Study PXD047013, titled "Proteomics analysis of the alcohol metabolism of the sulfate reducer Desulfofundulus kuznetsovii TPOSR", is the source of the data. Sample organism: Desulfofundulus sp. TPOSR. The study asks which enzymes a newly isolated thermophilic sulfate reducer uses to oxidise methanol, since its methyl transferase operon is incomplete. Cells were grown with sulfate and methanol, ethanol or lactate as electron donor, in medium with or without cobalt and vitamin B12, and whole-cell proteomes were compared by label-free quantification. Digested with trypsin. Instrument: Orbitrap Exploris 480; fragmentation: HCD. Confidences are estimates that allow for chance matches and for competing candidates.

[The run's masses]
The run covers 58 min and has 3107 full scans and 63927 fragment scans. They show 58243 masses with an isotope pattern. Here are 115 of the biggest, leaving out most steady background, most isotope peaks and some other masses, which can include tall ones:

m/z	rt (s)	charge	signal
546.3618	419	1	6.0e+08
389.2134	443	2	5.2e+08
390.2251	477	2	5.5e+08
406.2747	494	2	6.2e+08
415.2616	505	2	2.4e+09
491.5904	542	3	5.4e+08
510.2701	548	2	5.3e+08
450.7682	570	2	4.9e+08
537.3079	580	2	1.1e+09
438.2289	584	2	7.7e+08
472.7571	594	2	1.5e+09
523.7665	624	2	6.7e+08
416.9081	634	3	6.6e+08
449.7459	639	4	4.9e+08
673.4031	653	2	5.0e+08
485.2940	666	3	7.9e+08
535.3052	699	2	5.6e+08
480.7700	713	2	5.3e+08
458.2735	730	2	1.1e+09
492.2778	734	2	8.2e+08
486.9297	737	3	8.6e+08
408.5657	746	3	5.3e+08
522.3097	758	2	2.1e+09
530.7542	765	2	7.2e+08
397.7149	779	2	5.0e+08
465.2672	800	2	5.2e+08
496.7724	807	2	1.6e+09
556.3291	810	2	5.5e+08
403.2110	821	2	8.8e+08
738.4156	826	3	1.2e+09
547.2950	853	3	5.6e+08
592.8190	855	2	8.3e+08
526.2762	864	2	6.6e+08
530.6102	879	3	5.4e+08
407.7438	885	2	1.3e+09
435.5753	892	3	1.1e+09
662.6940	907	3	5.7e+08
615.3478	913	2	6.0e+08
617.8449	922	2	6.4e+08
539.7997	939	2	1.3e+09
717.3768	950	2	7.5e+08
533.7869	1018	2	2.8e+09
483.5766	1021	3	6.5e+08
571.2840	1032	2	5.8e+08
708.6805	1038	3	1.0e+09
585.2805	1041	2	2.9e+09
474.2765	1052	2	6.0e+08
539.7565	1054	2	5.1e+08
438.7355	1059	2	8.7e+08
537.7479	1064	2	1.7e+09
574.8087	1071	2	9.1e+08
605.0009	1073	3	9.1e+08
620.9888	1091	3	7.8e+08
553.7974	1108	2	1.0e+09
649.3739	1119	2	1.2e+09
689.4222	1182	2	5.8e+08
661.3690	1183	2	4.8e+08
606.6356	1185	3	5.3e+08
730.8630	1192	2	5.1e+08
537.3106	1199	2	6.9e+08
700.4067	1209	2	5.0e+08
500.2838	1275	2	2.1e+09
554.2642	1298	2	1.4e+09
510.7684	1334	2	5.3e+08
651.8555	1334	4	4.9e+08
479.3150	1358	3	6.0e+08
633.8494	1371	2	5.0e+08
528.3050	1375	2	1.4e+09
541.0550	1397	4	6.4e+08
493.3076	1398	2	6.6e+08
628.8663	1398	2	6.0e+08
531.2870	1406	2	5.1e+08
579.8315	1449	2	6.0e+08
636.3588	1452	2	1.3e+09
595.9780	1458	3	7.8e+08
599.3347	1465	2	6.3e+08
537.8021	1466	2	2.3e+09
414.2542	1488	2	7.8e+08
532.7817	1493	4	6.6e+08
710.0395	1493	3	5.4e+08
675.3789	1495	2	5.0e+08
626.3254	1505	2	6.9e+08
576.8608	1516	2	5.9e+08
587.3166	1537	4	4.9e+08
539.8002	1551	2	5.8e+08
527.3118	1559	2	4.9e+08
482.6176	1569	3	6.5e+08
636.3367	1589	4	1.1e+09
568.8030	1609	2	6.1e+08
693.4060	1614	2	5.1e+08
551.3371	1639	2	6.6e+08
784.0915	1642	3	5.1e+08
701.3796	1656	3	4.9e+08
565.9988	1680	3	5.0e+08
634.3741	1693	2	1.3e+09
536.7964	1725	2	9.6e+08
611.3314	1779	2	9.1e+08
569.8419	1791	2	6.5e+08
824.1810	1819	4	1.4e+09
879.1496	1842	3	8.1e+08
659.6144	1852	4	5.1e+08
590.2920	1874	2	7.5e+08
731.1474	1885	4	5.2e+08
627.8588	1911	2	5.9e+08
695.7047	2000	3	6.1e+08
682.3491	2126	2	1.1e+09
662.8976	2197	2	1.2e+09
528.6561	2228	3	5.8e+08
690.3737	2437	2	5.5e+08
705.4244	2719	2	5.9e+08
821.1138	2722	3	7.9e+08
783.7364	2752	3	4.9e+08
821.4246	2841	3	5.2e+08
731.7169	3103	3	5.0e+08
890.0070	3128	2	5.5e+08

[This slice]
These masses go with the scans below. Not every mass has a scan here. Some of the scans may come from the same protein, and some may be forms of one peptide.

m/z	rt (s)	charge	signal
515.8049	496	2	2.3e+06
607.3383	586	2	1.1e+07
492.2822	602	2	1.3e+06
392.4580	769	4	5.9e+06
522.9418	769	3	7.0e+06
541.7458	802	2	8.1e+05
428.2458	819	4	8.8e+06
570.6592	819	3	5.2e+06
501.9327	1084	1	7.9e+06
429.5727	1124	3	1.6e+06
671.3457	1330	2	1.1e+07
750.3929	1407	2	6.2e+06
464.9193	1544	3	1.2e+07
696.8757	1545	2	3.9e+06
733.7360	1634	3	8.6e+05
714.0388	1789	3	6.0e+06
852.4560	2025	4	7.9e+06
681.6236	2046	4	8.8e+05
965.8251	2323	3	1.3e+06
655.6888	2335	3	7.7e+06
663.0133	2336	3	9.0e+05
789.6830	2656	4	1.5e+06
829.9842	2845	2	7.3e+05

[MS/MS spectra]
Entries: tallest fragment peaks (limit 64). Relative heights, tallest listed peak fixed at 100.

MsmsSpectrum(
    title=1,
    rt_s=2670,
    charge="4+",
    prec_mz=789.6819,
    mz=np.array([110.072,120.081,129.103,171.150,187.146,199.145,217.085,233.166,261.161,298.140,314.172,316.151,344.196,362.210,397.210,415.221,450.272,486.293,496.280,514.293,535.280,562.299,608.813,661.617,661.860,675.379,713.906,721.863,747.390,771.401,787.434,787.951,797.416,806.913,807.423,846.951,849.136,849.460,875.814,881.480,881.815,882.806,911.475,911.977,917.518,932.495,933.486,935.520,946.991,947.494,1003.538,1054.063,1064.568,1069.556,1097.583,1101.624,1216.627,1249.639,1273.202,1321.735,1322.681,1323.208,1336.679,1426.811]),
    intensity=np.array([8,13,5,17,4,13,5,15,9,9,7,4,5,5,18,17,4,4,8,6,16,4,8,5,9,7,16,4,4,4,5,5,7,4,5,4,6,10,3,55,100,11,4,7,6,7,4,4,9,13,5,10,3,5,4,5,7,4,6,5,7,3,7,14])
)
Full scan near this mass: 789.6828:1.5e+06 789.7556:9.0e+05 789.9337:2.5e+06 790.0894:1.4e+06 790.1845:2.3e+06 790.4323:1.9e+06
Peaks accounted for: imm H (110.072), imm F (120.081), a2 (171.150), b2 (199.145), int(VDT-H2O) (298.140), b3 (314.172), int(VDT) (316.151), b4-H2O (397.210), b4 (415.221), int(PPGVV) (450.272), a5 (486.293), b5-H2O (496.280), b5 (514.293), y5 (562.299), y6 (675.379), y13²⁺ (713.906), b8-H2O (747.390), y14²⁺ (787.434), y15-H2O²⁺ (846.951), y23³⁺ (849.136), y24³⁺ (881.480), y24³⁺ M+1 (881.815), y8 (917.518), y10 (1101.624), y23²⁺ (1273.202), y24²⁺ (1321.735), y13 (1426.811)
Match: VVDTVPPGVVFTSFHFPEVAINKLTNTAR
Estimated probability: 90%
Other contenders: none in contention

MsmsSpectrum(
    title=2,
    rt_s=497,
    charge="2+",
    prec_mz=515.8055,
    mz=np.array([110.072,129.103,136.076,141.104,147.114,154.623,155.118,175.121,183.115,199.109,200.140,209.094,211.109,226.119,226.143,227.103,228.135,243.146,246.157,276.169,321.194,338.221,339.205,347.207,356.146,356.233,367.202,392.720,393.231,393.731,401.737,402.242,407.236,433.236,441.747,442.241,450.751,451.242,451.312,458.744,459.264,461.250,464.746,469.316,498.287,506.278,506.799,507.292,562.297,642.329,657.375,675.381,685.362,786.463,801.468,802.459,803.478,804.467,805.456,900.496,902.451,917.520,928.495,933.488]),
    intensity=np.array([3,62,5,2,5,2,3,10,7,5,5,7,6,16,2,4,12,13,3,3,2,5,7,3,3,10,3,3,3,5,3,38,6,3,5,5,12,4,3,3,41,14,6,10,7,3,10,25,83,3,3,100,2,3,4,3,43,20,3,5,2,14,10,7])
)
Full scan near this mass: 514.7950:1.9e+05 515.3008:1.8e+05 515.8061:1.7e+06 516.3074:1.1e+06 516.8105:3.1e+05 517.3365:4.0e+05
Compared with scan 1, this peptide measures about 2125.10 Da lighter. Recurring here: that scan's y5, y6 and y8.
Peaks accounted for: y1 (175.121), a2 (200.140), b2-NH3 (211.109), b2 (228.135), int(NK) (243.146), y2 (246.157), b3-H2O (338.221), b3-NH3 (339.205), y3 (347.207), b3 (356.233), b7²⁺ (393.231), y7-NH3²⁺ (393.731), y7²⁺ (402.242), y8-NH3²⁺ (450.751), y8²⁺ (459.264), y4 (461.250), b4 (469.316), p-H2O²⁺ (506.799), p-NH3²⁺ (507.292), y5 (562.297), y6-H2O (657.375), y6 (675.381), y7 (803.478), y8-NH3 (900.496), y8 (917.520)
Match: INKLTNTAR
Estimated probability: 99%
Other contenders: none in contention

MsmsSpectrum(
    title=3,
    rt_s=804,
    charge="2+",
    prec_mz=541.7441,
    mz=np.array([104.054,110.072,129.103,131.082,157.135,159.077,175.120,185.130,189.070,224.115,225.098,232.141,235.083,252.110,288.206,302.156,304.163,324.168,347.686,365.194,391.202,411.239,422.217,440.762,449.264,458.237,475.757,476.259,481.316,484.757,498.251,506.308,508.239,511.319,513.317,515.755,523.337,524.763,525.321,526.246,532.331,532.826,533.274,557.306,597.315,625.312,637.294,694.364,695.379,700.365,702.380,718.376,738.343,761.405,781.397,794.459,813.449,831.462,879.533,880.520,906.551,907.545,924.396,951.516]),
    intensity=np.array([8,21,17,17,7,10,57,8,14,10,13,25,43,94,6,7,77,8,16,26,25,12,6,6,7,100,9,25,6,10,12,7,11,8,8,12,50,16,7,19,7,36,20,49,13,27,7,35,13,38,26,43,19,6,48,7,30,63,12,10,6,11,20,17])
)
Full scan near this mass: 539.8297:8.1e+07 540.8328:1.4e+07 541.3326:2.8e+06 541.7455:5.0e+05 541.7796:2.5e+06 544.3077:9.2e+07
Peaks accounted for: a2 (131.082), b2 (159.077), y1 (175.120), y2 (232.141), y5 (637.294), y6 (738.343)
Match: SAGETEEFGR
Estimated probability: 90%
Other contenders: none in contention
Further peaks fit a co-eluting peptide: MGISHVPEGR, charge 2, m/z 541.78; its peaks: b2 (189.070), b3 (302.156), y4 (458.237), b5 (526.246), y5 (557.306), b6 (625.312), y6 (694.364), y7 (781.397)

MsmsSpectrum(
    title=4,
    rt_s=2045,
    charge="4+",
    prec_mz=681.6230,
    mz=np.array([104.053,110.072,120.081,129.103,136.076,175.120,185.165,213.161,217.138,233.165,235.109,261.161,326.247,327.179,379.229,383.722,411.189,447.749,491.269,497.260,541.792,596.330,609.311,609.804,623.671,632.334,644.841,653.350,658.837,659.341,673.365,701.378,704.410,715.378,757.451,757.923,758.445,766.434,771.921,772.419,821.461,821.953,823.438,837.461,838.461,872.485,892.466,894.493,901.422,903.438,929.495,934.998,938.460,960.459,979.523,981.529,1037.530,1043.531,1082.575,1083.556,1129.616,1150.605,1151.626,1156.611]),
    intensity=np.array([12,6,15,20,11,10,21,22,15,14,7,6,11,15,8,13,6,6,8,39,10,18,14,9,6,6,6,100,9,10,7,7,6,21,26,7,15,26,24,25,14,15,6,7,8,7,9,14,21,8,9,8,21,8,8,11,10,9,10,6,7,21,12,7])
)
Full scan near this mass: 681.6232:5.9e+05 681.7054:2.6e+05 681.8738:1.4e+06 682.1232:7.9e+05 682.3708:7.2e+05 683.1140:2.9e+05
Peaks accounted for: imm H (110.072), y1 (175.120), y6²⁺ (327.179), y7²⁺ (383.722), b4 (411.189), y9²⁺ (447.749), y10²⁺ (491.269), y4 (497.260), y11²⁺ (541.792), y5 (596.330), y6 (653.350), b12²⁺ (658.837), b12²⁺ M+1 (659.341), y14²⁺ (704.410), b13²⁺ (715.378), y7 (766.434), b14²⁺ (771.921), b14²⁺ M+1 (772.419), b15²⁺ (821.461), y9 (894.493), b8 (903.438), b18-H2O²⁺ (934.998), b9 (960.459), b19²⁺ (979.523), y10 (981.529), y11 (1082.575)
Match: (pyro)-QLADLHNQGKEVLLVTSGAIGVGQHR
Estimated probability: 99%
Other contenders: none in contention
Further peaks fit a co-eluting peptide: IVLVDDVIYTGR, charge 2, m/z 681.89; its peaks: b2 (213.161), b3 (326.247), y7 (823.438), y8 (938.460), y9 (1037.530)

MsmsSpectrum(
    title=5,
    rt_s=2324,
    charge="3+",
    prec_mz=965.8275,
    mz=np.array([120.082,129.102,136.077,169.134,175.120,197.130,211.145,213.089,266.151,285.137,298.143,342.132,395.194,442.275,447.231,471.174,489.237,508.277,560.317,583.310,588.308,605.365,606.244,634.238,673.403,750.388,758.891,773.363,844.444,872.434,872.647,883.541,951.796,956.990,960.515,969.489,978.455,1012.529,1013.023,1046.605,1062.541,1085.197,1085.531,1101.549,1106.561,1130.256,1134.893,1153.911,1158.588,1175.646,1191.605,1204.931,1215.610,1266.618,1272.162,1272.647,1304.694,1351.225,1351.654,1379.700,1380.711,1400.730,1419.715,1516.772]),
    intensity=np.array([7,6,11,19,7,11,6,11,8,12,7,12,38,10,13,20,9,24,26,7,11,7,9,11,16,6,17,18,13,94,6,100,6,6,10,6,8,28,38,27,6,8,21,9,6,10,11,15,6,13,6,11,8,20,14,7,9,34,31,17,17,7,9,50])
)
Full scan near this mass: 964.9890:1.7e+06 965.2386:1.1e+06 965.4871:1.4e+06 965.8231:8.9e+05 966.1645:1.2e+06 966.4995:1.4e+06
Peaks accounted for: imm F (120.082), imm Y (136.077), int(PV-CO) (169.134), y1 (175.120), int(PV) (197.130), int(LP) (211.145), int(PD) (213.089), int(PPA) (266.151), b2 (285.137), int(PAE) (298.143), int(PDE) (342.132), int(PPAE) (395.194), y8²⁺ (442.275), y4 (447.231), int(PDEE) (471.174), int(PVEY) (489.237), int(PPAEL) (508.277), y5 (560.317), int(PVEYV) (588.308), int(PDEEY) (634.238), y6 (673.403), y13²⁺ (758.891), b6 (773.363), a7 (844.444), b7 (872.434), y8 (883.541), b8 (969.489), y18²⁺ (1012.529), y18²⁺ M+1 (1013.023), y9 (1046.605), y10 (1175.646), b11 (1266.618), y11 (1304.694), b12 (1379.700), b12 M+1 (1380.711), y12 (1419.715), y13 (1516.772)
Match: FHPVEYVPPAELPDEEYPLILNTGR
Estimated probability: 99%
Other contenders: none in contention

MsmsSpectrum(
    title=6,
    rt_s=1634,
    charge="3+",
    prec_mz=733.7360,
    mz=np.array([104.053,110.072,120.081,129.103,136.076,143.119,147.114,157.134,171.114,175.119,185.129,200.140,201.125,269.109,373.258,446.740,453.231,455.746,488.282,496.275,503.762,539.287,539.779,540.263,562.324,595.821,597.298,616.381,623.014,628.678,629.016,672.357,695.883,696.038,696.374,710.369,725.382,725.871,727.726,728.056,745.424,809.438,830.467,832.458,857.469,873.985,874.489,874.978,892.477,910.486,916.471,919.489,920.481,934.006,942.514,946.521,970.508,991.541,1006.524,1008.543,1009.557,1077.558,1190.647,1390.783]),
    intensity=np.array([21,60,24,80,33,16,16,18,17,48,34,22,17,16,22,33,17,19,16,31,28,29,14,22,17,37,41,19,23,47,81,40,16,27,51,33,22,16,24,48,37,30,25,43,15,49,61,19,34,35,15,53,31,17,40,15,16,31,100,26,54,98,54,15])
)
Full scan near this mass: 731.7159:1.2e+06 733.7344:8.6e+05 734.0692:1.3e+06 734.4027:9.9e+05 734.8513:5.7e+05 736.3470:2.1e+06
Peaks accounted for: imm M (104.053), imm H (110.072), int(GI-CO) (143.119), a2 (157.134), int(GI) (171.114), y1 (175.119), b2 (185.129), int(VT) (201.125), y3 (373.258), b9-H2O²⁺ (446.740), b9²⁺ (455.746), y4 (488.282), b10-H2O²⁺ (496.275), y9²⁺ (503.762), y10²⁺ (539.287), b5 (540.263), y11²⁺ (595.821), y5 (616.381), y19³⁺ (672.357), y13²⁺ (695.883), y20³⁺ (696.038), y20³⁺ M+1 (696.374), b7 (710.369), p-H2O³⁺ (727.726), p-NH3³⁺ (728.056), y6 (745.424), b8 (809.438), y16²⁺ (830.467), y7 (832.458), y17-NH3²⁺ (857.469), b9-H2O (892.477), b9 (910.486), y8 (919.489), b10-H2O (991.541), y9 (1006.524), b10 (1009.557), y10 (1077.558), y11 (1190.647), b15-CH4SO (1390.783)
Match: IAM(ox)HAGIVTVLASSSEKDVVR
Estimated probability: 98%
Other contenders: none in contention

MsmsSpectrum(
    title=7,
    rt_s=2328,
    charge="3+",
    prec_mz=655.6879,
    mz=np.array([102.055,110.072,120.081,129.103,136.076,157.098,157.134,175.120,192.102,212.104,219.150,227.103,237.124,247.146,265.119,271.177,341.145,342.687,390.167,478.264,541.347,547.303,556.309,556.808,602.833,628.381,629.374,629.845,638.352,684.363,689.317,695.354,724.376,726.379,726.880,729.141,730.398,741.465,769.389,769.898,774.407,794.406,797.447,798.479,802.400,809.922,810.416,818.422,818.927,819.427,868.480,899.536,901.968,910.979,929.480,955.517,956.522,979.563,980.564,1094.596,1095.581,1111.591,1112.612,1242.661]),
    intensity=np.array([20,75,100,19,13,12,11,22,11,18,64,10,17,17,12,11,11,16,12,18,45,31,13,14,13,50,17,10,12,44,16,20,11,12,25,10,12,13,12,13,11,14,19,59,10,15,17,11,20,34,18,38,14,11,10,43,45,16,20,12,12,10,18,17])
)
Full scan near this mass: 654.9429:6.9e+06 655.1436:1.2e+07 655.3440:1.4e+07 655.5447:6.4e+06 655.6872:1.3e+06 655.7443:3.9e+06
Peaks accounted for: imm E (102.055), imm Y (136.076), y1 (175.120), a2 (237.124), b2 (265.119), y5²⁺ (271.177), int(PEY) (390.167), y5 (541.347), y6 (628.381), int(PEYVAE) (689.317), y7 (741.465), y8 (798.479), y9 (899.536)
Match: YTPEYVAEITGISPGVIR
Estimated probability: 90%
Other contenders: none in contention

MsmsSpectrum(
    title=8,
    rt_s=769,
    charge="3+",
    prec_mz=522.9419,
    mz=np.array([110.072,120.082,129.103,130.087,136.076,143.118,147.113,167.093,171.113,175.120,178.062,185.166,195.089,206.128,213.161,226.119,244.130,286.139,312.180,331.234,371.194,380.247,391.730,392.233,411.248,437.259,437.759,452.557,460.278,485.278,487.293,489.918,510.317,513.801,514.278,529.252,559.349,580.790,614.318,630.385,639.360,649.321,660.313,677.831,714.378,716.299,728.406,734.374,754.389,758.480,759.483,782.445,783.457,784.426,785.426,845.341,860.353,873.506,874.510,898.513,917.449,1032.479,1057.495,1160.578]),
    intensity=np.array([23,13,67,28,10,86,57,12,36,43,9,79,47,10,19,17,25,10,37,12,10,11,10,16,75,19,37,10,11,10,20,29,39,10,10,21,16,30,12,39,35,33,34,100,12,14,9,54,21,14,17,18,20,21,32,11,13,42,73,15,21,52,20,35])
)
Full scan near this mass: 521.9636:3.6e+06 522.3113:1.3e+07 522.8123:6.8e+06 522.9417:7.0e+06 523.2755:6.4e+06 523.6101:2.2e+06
Peaks accounted for: imm H (110.072), imm Y (136.076), int(GH-CO) (167.093), y1 (175.120), a2 (185.166), int(GH) (195.089), y3²⁺ (206.128), b2 (213.161), int(KD) (244.130), y2 (312.180), y3 (411.248), y12³⁺ (489.918), y4 (510.317), b9²⁺ (529.252), y9²⁺ (580.790), y5 (639.360), y10²⁺ (649.321), y11²⁺ (677.831), y12²⁺ (734.374), y6 (754.389), y7 (917.449), y8 (1032.479), b9 (1057.495), y9 (1160.578)
Match: VLGHKDYDEVVHR
Estimated probability: 99%
Other contenders: none in contention
Further peaks fit a co-eluting peptide: AVDKAVEAIK, charge 2, m/z 522.31; its peaks: y1 (147.113), b2 (171.113), b3 (286.139), y3 (331.234), y4 (460.278), y5 (559.349), y6 (630.385), y7 (758.480), b8 (784.426), y8 (873.506)

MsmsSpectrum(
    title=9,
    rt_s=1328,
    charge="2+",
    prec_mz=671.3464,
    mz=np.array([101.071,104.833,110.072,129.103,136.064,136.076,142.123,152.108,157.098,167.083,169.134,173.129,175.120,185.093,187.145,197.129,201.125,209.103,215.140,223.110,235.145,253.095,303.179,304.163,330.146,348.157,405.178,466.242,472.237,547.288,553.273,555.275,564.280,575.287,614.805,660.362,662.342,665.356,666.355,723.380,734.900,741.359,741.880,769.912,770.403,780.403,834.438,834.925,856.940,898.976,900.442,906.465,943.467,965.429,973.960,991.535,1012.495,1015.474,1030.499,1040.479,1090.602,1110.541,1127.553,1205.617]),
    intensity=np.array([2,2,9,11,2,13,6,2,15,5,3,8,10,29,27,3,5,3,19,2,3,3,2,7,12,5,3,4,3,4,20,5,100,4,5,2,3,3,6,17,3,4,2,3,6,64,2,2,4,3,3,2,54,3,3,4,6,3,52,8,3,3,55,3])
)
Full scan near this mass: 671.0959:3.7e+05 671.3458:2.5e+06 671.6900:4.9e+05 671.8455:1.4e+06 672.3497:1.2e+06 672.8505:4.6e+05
Peaks accounted for: imm Q (101.071), imm Y (136.076), int(PS-CO) (157.098), int(PS-H2O) (167.083), int(IS-CO) (173.129), y1 (175.120), int(PS) (185.093), a2 (187.145), b2-H2O (197.129), int(IS) (201.125), b2 (215.140), y2 (303.179), int(PSY-H2O) (330.146), int(PSY) (348.157), int(PSYG) (405.178), y3 (466.242), y8²⁺ (472.237), y4 (553.273), y10-H2O²⁺ (555.275), y10²⁺ (564.280), int(PSYGGI) (575.287), y11²⁺ (614.805), p-H2O²⁺ (662.342), y5 (666.355), y6 (723.380), y7 (780.403), y8 (943.467), y9-H2O (1012.495), y9 (1030.499), y10 (1127.553)
Match: LTPSYGGISYQR
Estimated probability: 99%
Other contenders: none in contention

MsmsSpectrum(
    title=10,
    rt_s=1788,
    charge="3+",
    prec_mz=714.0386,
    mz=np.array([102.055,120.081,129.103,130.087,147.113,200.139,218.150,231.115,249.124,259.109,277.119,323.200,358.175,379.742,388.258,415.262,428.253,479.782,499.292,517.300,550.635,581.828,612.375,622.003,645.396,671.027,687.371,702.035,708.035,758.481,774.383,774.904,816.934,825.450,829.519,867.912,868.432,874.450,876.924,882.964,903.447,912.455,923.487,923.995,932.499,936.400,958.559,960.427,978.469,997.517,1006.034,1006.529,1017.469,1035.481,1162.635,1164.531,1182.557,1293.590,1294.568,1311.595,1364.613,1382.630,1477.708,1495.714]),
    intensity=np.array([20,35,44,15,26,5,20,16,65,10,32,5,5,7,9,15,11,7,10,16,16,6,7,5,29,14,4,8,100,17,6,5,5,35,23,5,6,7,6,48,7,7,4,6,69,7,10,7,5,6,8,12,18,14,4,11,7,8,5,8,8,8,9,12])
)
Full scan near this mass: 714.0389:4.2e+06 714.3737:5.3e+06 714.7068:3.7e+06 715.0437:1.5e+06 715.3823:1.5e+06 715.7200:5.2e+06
Peaks accounted for: a1 (102.055), imm F (120.081), y1-H2O (129.103), y1-NH3 (130.087), y1 (147.113), y2-H2O (200.139), y2 (218.150), a2 (249.124), b2-H2O (259.109), b2 (277.119), y6²⁺ (323.200), b3-H2O (358.175), y7²⁺ (379.742), y4 (388.258), y8²⁺ (415.262), int(KEAV) (428.253), y9²⁺ (479.782), y5-H2O (499.292), y5 (517.300), y11²⁺ (581.828), y17³⁺ (622.003), y6 (645.396), y18³⁺ (671.027), p-H2O³⁺ (708.035), y7 (758.481), y15-NH3²⁺ (816.934), y15²⁺ (825.450), y8 (829.519), b15-H2O²⁺ (867.912), y16-NH3²⁺ (874.450), b15²⁺ (876.924), y16²⁺ (882.964), b16-H2O²⁺ (903.447), b16²⁺ (912.455), y17-H2O²⁺ (923.487), y17-NH3²⁺ (923.995), y17²⁺ (932.499), y9 (958.559), b8 (978.469), b18²⁺ (997.517), y18²⁺ (1006.034), y18²⁺ M+1 (1006.529), b9-H2O (1017.469), b9 (1035.481), y11 (1162.635), b10-H2O (1164.531), b10 (1182.557), b11-H2O (1293.590), b11-NH3 (1294.568), b11 (1311.595), b12-H2O (1364.613), b12 (1382.630), b13-H2O (1477.708), b13 (1495.714)
Match: EFVDTRTEGFEALKEAVAK
Estimated probability: 99%
Other contenders: none in contention

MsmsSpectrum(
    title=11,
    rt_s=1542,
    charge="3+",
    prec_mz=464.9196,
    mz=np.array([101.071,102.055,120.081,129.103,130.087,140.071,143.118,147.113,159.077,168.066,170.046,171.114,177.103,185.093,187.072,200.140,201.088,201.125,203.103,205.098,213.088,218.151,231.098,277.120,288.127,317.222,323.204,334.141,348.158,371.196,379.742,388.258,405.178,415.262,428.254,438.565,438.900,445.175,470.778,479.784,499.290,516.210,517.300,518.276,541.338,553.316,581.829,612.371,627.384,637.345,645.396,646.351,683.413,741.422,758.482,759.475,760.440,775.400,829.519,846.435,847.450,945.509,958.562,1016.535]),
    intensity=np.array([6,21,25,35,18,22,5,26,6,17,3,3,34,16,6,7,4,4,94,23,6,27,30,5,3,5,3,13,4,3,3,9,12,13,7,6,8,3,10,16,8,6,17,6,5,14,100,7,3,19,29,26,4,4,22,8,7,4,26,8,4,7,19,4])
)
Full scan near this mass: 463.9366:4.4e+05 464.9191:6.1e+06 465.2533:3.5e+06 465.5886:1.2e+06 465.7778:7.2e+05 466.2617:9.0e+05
Against scan 10, the neutral mass is about 747.36 Da lighter. Shared peaks include that scan's y6²⁺, y7, y7²⁺, y8, y8²⁺, y9, y9²⁺ and y11²⁺.
Peaks accounted for: imm E (102.055), imm F (120.081), y1-H2O (129.103), y1-NH3 (130.087), int(AV-CO) (143.118), y1 (147.113), int(EG-CO) (159.077), int(AV) (171.114), int(GF-CO) (177.103), int(EG) (187.072), y2-H2O (200.140), int(EA) (201.088), y2-NH3 (201.125), a2 (203.103), int(GF) (205.098), b2-H2O (213.088), y2 (218.151), b2 (231.098), int(FE) (277.120), y3 (317.222), y6²⁺ (323.204), int(EGF) (334.141), int(FEA) (348.158), int(EAVA) (371.196), y7²⁺ (379.742), y4 (388.258), int(GFEA) (405.178), y8²⁺ (415.262), int(KEAV) (428.254), y9-H2O²⁺ (470.778), y9²⁺ (479.784), y5-H2O (499.290), y5 (517.300), y10²⁺ (553.316), y11²⁺ (581.829), y6-H2O (627.384), y12-H2O²⁺ (637.345), y6 (645.396), y12²⁺ (646.351), y7 (758.482), y8 (829.519), y9 (958.562)
Match: TEGFEALKEAVAK
Estimated probability: 99%
Other contenders: none in contention

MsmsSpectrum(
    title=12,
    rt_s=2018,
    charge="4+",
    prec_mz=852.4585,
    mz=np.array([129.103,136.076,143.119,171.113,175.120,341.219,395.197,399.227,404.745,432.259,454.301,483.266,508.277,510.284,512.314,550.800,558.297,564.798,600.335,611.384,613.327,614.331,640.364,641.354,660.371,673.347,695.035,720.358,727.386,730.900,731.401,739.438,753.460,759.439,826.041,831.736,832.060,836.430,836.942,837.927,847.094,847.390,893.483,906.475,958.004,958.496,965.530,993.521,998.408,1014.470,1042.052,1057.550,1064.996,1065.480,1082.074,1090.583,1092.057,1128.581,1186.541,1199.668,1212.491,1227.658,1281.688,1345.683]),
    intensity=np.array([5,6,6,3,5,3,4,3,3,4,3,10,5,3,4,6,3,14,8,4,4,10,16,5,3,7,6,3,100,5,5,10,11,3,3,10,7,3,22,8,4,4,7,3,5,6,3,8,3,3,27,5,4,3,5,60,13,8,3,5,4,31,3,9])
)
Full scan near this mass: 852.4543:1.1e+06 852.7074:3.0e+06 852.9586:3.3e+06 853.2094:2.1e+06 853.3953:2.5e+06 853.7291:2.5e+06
Peaks accounted for: imm Y (136.076), a2 (143.119), b2 (171.113), y1 (175.120), int(ILN) (341.219), int(PPAE) (395.197), b9²⁺ (483.266), int(PPAEL) (508.277), int(KFHP) (510.284), y14³⁺ (558.297), b10²⁺ (564.798), b11²⁺ (614.331), b6 (640.364), y18³⁺ (695.035), y19³⁺ (727.386), y12²⁺ (730.900), y12²⁺ M+1 (731.401), y14²⁺ (836.942), y15²⁺ (893.483), y16²⁺ (958.004), b9 (965.530), y17²⁺ (993.521), y18²⁺ (1042.052), y19²⁺ (1090.583), b10 (1128.581), a11 (1199.668), b11 (1227.658)
Match: GLGKFHPVEYVPPAELPDEEYPLILNTGRR
Estimated probability: 90%
Other contenders: none in contention

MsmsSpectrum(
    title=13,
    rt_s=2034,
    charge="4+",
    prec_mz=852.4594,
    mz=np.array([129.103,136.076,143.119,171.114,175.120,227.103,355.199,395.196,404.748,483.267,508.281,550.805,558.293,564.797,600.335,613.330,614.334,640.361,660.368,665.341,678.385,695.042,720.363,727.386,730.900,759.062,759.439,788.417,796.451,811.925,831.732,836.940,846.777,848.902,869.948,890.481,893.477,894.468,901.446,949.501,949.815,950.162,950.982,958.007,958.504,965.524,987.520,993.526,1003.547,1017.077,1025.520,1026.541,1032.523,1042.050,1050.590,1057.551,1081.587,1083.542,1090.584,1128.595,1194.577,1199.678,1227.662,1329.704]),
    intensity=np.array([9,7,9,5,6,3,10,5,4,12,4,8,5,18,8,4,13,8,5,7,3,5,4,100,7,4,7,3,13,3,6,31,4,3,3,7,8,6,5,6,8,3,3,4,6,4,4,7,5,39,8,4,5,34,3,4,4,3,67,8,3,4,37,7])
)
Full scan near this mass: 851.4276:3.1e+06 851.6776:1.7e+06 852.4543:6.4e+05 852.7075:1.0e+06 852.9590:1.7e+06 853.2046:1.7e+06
Same precursor as scan 12 and at about the same time. Shared peaks include scan 12's y14³⁺, y15²⁺, y16²⁺, y17²⁺, y18²⁺, y18³⁺, y19²⁺ and y19³⁺.
Peaks accounted for: imm Y (136.076), a2 (143.119), b2 (171.114), y1 (175.120), int(PPAE) (395.196), b9²⁺ (483.267), int(PPAEL) (508.281), y14³⁺ (558.293), b10²⁺ (564.797), b11²⁺ (614.334), b6 (640.361), y18³⁺ (695.042), y19³⁺ (727.386), y12²⁺ (730.900), y13²⁺ (788.417), y14²⁺ (836.940), y15²⁺ (893.477), y16-NH3²⁺ (949.501), y16²⁺ (958.007), y16²⁺ M+1 (958.504), b9 (965.524), y17²⁺ (993.526), y18²⁺ (1042.050), y19-H2O²⁺ (1081.587), y19²⁺ (1090.584), b10 (1128.595), b11 (1227.662)
Match: GLGKFHPVEYVPPAELPDEEYPLILNTGRR
Estimated probability: 90%
Other contenders: none in contention

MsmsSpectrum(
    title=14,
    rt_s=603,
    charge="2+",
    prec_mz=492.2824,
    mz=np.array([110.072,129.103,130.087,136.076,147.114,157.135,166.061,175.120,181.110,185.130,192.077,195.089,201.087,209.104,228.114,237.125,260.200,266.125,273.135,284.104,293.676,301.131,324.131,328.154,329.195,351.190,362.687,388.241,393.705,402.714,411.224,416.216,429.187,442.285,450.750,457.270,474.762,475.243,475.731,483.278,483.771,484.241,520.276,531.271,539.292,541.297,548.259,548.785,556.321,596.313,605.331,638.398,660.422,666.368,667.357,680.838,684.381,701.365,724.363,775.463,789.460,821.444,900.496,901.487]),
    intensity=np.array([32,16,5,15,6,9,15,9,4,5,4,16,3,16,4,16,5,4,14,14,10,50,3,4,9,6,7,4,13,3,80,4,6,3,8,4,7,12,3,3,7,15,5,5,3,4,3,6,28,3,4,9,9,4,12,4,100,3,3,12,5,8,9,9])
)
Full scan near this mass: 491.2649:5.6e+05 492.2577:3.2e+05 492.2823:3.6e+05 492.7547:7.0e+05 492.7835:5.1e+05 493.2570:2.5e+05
Peaks accounted for: imm H (110.072), y1-H2O (129.103), y1-NH3 (130.087), y1 (147.114), a2 (181.110), b2 (209.104), y2 (260.200), b3-H2O (328.154), b6²⁺ (362.687), p-H2O²⁺ (483.278), p-NH3²⁺ (483.771), b5 (596.313), y5 (638.398), b6 (724.363), y6 (775.463)
Match: AHHHLQLK
Estimated probability: 60%
Other contenders: none in contention

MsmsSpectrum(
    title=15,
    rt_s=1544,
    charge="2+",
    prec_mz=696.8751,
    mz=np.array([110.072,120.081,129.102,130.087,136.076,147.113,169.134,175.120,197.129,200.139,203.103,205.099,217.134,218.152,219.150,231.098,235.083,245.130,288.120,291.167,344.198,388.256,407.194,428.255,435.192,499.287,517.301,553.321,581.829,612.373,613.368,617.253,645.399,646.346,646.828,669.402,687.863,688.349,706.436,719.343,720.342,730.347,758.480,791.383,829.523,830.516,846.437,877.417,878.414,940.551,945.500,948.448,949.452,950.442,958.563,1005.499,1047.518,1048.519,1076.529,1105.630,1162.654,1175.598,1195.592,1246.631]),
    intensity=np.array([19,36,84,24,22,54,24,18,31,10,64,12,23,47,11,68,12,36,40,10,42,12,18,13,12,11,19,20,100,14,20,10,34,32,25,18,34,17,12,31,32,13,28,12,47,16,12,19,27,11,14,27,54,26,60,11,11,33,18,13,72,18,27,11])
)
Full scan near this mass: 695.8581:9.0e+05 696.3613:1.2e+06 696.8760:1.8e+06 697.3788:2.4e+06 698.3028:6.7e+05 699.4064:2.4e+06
The same neutral mass as scan 11, in a different charge state and at about the same time. Shared peaks include that scan's y5, y6, y7, y8, y9, y10²⁺, y11²⁺ and y12²⁺.
Peaks accounted for: imm F (120.081), y1-H2O (129.102), y1-NH3 (130.087), y1 (147.113), y2-H2O (200.139), a2 (203.103), int(GF) (205.099), y2 (218.152), b2 (231.098), b3 (288.120), y4 (388.256), a4 (407.194), int(KEAV) (428.255), b4 (435.192), y5-H2O (499.287), y5 (517.301), y10²⁺ (553.321), y11²⁺ (581.829), b6-H2O (617.253), y6 (645.399), y12²⁺ (646.346), p-H2O²⁺ (687.863), b7-H2O (730.347), y7 (758.480), y8 (829.523), y9-H2O (940.551), y9 (958.563), b9 (1005.499), b10 (1076.529), y10 (1105.630), y11 (1162.654), b11 (1175.598), b12 (1246.631)
Match: TEGFEALKEAVAK
Estimated probability: 99%
Other contenders: none in contention
Further peaks fit a co-eluting peptide: VPFVASAPEAMSGK, charge 2, m/z 695.86; its peaks: b2 (197.129), y3 (291.167), b3 (344.198), y7 (719.343), y9 (877.417), y10 (948.448), y11 (1047.518)

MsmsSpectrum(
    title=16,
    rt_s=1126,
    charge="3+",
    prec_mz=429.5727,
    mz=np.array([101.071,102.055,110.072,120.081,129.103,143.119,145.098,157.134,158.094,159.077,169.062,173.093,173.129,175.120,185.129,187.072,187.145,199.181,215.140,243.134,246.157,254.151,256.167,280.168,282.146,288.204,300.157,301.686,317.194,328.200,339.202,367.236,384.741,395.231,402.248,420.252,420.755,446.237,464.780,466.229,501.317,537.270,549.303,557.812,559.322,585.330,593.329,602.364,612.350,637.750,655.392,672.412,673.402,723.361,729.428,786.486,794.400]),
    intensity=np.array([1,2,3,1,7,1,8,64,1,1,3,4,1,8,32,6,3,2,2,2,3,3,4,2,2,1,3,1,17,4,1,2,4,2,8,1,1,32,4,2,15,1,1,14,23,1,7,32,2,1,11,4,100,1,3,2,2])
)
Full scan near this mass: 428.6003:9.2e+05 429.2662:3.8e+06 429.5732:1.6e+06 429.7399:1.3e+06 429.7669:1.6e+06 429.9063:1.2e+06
Peaks accounted for: imm E (102.055), imm H (110.072), imm F (120.081), a2 (145.098), y1-NH3 (158.094), b2 (173.093), y1 (175.120), y7²⁺ (464.780), y9-NH3²⁺ (549.303), y9²⁺ (557.812), y10²⁺ (593.329)
Match: TAGEIRHLFSR
Estimated probability: 65%
Other contenders: none in contention
Further peaks fit a co-eluting peptide: EGLLEAAR, charge 2, m/z 429.74; its peaks: b2 (187.072), y2 (246.157), b3 (300.157), y3 (317.194), y4 (446.237), y5 (559.322), y7 (729.428)

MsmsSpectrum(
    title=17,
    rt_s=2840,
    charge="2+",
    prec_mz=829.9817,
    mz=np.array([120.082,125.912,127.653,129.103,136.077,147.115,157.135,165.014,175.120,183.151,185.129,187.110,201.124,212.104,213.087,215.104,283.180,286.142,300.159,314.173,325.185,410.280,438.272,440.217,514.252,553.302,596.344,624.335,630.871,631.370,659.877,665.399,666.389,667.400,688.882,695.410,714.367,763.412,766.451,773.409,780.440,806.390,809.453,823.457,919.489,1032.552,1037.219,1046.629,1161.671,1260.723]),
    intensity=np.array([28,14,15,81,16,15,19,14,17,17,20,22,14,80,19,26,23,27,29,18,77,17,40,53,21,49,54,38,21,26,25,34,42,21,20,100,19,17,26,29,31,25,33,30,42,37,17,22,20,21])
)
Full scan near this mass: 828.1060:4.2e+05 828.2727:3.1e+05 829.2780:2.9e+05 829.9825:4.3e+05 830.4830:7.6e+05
Peaks accounted for: none made
Match: no peptide assigned

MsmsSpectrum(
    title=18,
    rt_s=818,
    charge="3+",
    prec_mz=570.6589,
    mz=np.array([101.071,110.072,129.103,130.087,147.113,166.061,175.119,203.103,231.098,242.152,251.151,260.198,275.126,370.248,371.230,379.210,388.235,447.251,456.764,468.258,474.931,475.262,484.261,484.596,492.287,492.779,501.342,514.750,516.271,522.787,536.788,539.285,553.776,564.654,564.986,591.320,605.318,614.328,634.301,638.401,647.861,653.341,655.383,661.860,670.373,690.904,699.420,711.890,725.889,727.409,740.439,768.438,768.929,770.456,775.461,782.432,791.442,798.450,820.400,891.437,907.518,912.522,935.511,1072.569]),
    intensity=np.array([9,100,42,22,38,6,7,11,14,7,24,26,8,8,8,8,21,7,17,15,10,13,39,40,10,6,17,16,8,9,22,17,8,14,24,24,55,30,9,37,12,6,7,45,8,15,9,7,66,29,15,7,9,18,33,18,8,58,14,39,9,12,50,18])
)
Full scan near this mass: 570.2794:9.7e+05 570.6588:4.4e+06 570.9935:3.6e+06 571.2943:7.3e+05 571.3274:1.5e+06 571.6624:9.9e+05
Peaks accounted for: imm Q (101.071), imm H (110.072), y1-H2O (129.103), y1-NH3 (130.087), y1 (147.113), int(TE-CO) (203.103), int(TE) (231.098), int(LQ) (242.152), int(HL) (251.151), y2 (260.198), int(HH) (275.126), y3-H2O (370.248), y3-NH3 (371.230), int(HLQ) (379.210), y6²⁺ (388.235), y7²⁺ (456.764), b9²⁺ (468.258), y8²⁺ (492.287), y4 (501.342), int(HHLQ) (516.271), b10²⁺ (536.788), p-H2O³⁺ (564.654), p-NH3³⁺ (564.986), b11²⁺ (605.318), b6 (614.328), y5 (638.401), b12-NH3²⁺ (653.341), b12²⁺ (661.860), a7 (699.420), b13²⁺ (725.889), b7 (727.409), a8 (770.456), y6 (775.461), b14²⁺ (782.432), b8 (798.450), a9 (907.518), y7 (912.522), b9 (935.511), b10 (1072.569)
Match: RTEVAGLAHHHLQLK
Estimated probability: 99%
Other contenders: none in contention

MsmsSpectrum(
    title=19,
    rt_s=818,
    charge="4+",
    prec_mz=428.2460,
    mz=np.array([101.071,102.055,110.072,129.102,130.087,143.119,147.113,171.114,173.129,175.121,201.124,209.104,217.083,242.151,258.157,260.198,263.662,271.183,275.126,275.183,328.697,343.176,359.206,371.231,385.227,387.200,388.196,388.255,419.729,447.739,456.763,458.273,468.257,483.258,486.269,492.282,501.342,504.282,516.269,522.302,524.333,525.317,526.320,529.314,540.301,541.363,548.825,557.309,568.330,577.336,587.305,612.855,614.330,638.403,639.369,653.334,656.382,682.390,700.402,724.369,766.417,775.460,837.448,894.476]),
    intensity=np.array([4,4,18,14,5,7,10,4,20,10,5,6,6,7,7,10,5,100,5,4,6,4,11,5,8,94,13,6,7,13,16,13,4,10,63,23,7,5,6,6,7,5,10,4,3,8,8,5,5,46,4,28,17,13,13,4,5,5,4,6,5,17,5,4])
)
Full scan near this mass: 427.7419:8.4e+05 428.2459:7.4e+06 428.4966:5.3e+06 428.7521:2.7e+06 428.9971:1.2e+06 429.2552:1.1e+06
Same neutral mass as scan 18, in a different charge state and at about the same time. Recurring here: scan 18's b9²⁺, y1, y2, y4, y5, y6, y7²⁺ and y8²⁺.
Peaks accounted for: imm Q (101.071), imm E (102.055), imm H (110.072), y1-H2O (129.102), y1-NH3 (130.087), int(VA-CO) (143.119), y1 (147.113), int(VA) (171.114), int(AH) (209.104), int(LQ) (242.151), b2 (258.157), y2 (260.198), int(HH) (275.126), a3 (359.206), y3-NH3 (371.231), y10³⁺ (385.227), b3 (387.200), y3 (388.255), y7²⁺ (456.763), a4 (458.273), b9²⁺ (468.257), b4 (486.269), y8²⁺ (492.282), y4 (501.342), int(HHLQ) (516.269), a5 (529.314), y9²⁺ (548.825), b5 (557.309), y10²⁺ (577.336), y11²⁺ (612.855), b6 (614.330), y5 (638.403), y6 (775.460)
Match: RTEVAGLAHHHLQLK
Estimated probability: 99%
Other contenders: none in contention

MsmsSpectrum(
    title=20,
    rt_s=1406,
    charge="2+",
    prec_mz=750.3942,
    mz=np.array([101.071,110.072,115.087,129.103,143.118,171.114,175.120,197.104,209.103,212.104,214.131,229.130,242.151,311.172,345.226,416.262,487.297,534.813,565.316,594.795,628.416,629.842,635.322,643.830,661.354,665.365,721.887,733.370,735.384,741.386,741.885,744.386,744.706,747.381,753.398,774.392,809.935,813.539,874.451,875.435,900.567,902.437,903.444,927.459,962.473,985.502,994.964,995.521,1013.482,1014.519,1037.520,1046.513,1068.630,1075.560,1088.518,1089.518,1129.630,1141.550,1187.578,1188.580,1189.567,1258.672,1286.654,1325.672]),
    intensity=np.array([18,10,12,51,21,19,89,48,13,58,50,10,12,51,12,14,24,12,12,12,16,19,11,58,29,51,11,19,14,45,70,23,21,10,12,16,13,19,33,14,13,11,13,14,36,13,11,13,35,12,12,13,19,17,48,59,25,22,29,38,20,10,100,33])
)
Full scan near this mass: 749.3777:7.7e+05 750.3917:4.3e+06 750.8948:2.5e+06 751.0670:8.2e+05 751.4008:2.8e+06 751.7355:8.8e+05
Peaks accounted for: imm Q (101.071), y1 (175.120), b2-NH3 (197.104), int(PN) (212.104), b2 (214.131), y2-NH3 (229.130), int(QL) (242.151), y4 (487.297), y11-NH3²⁺ (635.322), y11²⁺ (643.830), y12²⁺ (721.887), b7-H2O (735.384), p-H2O²⁺ (741.386), p-NH3²⁺ (741.885), y6 (747.381), b7 (753.398), y7 (875.435), y8 (962.473), b9 (1013.482), y9 (1075.560), b10 (1141.550), y11 (1286.654), b12 (1325.672)
Match: GRPNLSQMEQLAR
Estimated probability: 99%
Other contenders: none in contention

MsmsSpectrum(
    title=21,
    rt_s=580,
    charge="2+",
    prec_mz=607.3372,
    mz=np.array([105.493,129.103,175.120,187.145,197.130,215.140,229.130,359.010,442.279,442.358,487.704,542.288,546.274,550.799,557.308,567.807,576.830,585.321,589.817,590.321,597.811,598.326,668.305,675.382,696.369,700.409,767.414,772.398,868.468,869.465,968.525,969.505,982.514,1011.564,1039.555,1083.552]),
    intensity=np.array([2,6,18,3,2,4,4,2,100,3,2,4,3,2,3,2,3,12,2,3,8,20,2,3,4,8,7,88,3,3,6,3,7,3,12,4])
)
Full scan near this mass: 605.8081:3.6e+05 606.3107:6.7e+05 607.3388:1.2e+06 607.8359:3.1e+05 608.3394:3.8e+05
Peaks accounted for: y1 (175.120), a2 (187.145), b2-H2O (197.130), b2 (215.140), y2-NH3 (229.130), y4 (442.279), y10-NH3²⁺ (542.288), y10²⁺ (550.799), y5 (557.308), y7-NH3 (767.414), b7 (772.398), y8-NH3 (868.468), y8-NH3 M+1 (869.465), b9 (968.525), y9-NH3 (982.514), a10 (1011.564), b10 (1039.555), y10-NH3 (1083.552)
Match: LTNTARDPVAR
Estimated probability: 99%
Other contenders: none in contention

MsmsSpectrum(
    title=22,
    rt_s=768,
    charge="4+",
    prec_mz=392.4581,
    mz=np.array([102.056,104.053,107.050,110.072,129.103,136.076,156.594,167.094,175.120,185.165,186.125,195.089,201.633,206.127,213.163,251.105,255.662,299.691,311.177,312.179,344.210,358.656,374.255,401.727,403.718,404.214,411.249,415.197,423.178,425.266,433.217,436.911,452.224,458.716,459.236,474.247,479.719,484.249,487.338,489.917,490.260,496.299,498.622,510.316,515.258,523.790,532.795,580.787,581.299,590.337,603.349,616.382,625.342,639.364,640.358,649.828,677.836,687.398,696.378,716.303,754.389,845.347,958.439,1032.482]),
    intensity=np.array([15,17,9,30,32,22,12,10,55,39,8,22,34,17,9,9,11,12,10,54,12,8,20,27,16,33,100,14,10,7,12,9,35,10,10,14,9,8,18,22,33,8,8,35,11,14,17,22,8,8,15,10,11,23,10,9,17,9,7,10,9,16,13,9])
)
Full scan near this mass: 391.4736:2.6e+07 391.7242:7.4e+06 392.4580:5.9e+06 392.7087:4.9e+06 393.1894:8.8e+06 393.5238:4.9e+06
Same neutral mass as scan 8, at another charge and at about the same time. Shared peaks include scan 8's y3²⁺, y4, y5, y6, y8, y9²⁺, y11²⁺ and y12³⁺.
Peaks accounted for: imm E (102.056), imm H (110.072), imm Y (136.076), y2²⁺ (156.594), int(GH-CO) (167.094), y1 (175.120), a2 (185.165), int(GH) (195.089), y3²⁺ (206.127), b2 (213.163), y4²⁺ (255.662), y5-H2O²⁺ (311.177), y2 (312.179), y3 (411.249), y10³⁺ (433.217), y11³⁺ (452.224), y7²⁺ (459.236), y12³⁺ (489.917), y4 (510.316), y9²⁺ (580.787), y5 (639.364), y11²⁺ (677.836), y6 (754.389), y8 (1032.482)
Match: VLGHKDYDEVVHR
Estimated probability: 99%
Other contenders: none in contention

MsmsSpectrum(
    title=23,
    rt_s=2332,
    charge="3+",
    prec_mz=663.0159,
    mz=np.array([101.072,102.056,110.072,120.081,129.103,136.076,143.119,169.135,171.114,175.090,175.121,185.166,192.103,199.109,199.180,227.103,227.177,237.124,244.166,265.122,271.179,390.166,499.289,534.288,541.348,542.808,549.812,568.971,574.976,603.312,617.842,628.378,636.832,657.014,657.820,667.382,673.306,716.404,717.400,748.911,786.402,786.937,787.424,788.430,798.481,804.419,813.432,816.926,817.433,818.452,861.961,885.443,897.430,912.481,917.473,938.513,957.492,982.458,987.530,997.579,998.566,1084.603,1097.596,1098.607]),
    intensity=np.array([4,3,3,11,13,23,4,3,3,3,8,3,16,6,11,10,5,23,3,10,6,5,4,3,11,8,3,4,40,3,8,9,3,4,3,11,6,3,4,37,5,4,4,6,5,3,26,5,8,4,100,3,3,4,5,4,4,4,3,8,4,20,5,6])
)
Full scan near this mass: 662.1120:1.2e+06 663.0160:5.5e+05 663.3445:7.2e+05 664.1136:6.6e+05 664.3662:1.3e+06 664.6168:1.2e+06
Compared with scan 7, this peptide measures about 21.98 Da heavier. Shared peaks include that scan's b2, y1, y5, y5²⁺, y6 and y8.
Peaks accounted for: imm E (102.056), imm Y (136.076), int(VA-CO) (143.119), int(VA) (171.114), y1 (175.121), int(TP) (199.109), int(PE) (227.103), a2 (237.124), b2 (265.122), y5²⁺ (271.179), int(PEY) (390.166), y5 (541.348), y16³⁺ (574.976), y12²⁺ (617.842), y6 (628.378), p-H2O³⁺ (657.014), y13²⁺ (667.382), y14²⁺ (748.911), y8 (798.481), y15-H2O²⁺ (804.419), y15²⁺ (813.432), y16²⁺ (861.961), y17²⁺ (912.481)
Match: YTPEYVAEITGISPGVIR and a sodium ion in place of a proton (+21.982 Da), position not fixed by the fragments
Estimated probability: 90%
Other contenders: none in contention

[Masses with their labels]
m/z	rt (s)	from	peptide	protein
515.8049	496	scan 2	INKLTNTAR	Formate dehydrogenase (NADP) alpha subunit (A0A1M6LVE9)
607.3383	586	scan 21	LTNTARDPVAR	Formate dehydrogenase (NADP) alpha subunit (A0A1M6LVE9)
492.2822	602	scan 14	AHHHLQLK (uncertain)	Formate dehydrogenase (NADP) alpha subunit (A0A1M6LVE9), if the peptide is right
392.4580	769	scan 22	VLGHKDYDEVVHR	proB
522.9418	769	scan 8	VLGHKDYDEVVHR	proB
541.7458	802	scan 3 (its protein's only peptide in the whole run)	SAGETEEFGR	tRNA threonylcarbamoyladenosine biosynthesis protein TsaE (A0A1M6JM43) (rests on one peptide)
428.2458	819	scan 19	RTEVAGLAHHHLQLK	Formate dehydrogenase (NADP) alpha subunit (A0A1M6LVE9)
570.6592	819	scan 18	RTEVAGLAHHHLQLK	Formate dehydrogenase (NADP) alpha subunit (A0A1M6LVE9)
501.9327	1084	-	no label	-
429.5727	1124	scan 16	TAGEIRHLFSR (uncertain)	Probable transcriptional regulatory protein SAMN02745219_01919 (A0A1M6H737), if the peptide is right
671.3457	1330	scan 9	LTPSYGGISYQR	Formate dehydrogenase (NADP) alpha subunit (A0A1M6LVE9)
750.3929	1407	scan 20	GRPNLSQMEQLAR	proB
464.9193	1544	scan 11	TEGFEALKEAVAK	Formate dehydrogenase (NADP) alpha subunit (A0A1M6LVE9)
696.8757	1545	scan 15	TEGFEALKEAVAK	Formate dehydrogenase (NADP) alpha subunit (A0A1M6LVE9)
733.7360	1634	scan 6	IAM(ox)HAGIVTVLASSSEKDVVR	proB
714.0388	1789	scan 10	EFVDTRTEGFEALKEAVAK	Formate dehydrogenase (NADP) alpha subunit (A0A1M6LVE9)
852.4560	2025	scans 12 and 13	GLGKFHPVEYVPPAELPDEEYPLILNTGRR	Formate dehydrogenase (NADP) alpha subunit (A0A1M6LVE9)
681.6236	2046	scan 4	(pyro)-QLADLHNQGKEVLLVTSGAIGVGQHR	proB
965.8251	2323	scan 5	FHPVEYVPPAELPDEEYPLILNTGR	Formate dehydrogenase (NADP) alpha subunit (A0A1M6LVE9)
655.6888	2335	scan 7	YTPEYVAEITGISPGVIR	Formate dehydrogenase (NADP) alpha subunit (A0A1M6LVE9)
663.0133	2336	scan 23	YTPEYVAEITGISPGVIR, carrying a sodium ion in place of a proton (+21.982 Da) at an undetermined site	Formate dehydrogenase (NADP) alpha subunit (A0A1M6LVE9)
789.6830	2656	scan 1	VVDTVPPGVVFTSFHFPEVAINKLTNTAR	Formate dehydrogenase (NADP) alpha subunit (A0A1M6LVE9)
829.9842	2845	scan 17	no label	-

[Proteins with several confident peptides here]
- Scans 1, 2, 5, 7, 9, 10, 11, 12, 13, 15, 18, 19, 21 and 23: 10 peptides of Formate dehydrogenase (NADP) alpha subunit (SAMN02745219_03250, A0A1M6LVE9, Desulfofundulus thermosubterraneus). These scans cover residues 49-63, 87-123, 352-363, 392-421 and 479-512 of its 527 residues. Scan 14 may belong here too.
- Scans 4, 6, 8, 20 and 22: 4 peptides of Glutamate 5-kinase (proB, A0A1M6FHX1, Desulfofundulus thermosubterraneus). These scans cover residues 27-65, 229-249 and 355-367 of its 374 residues.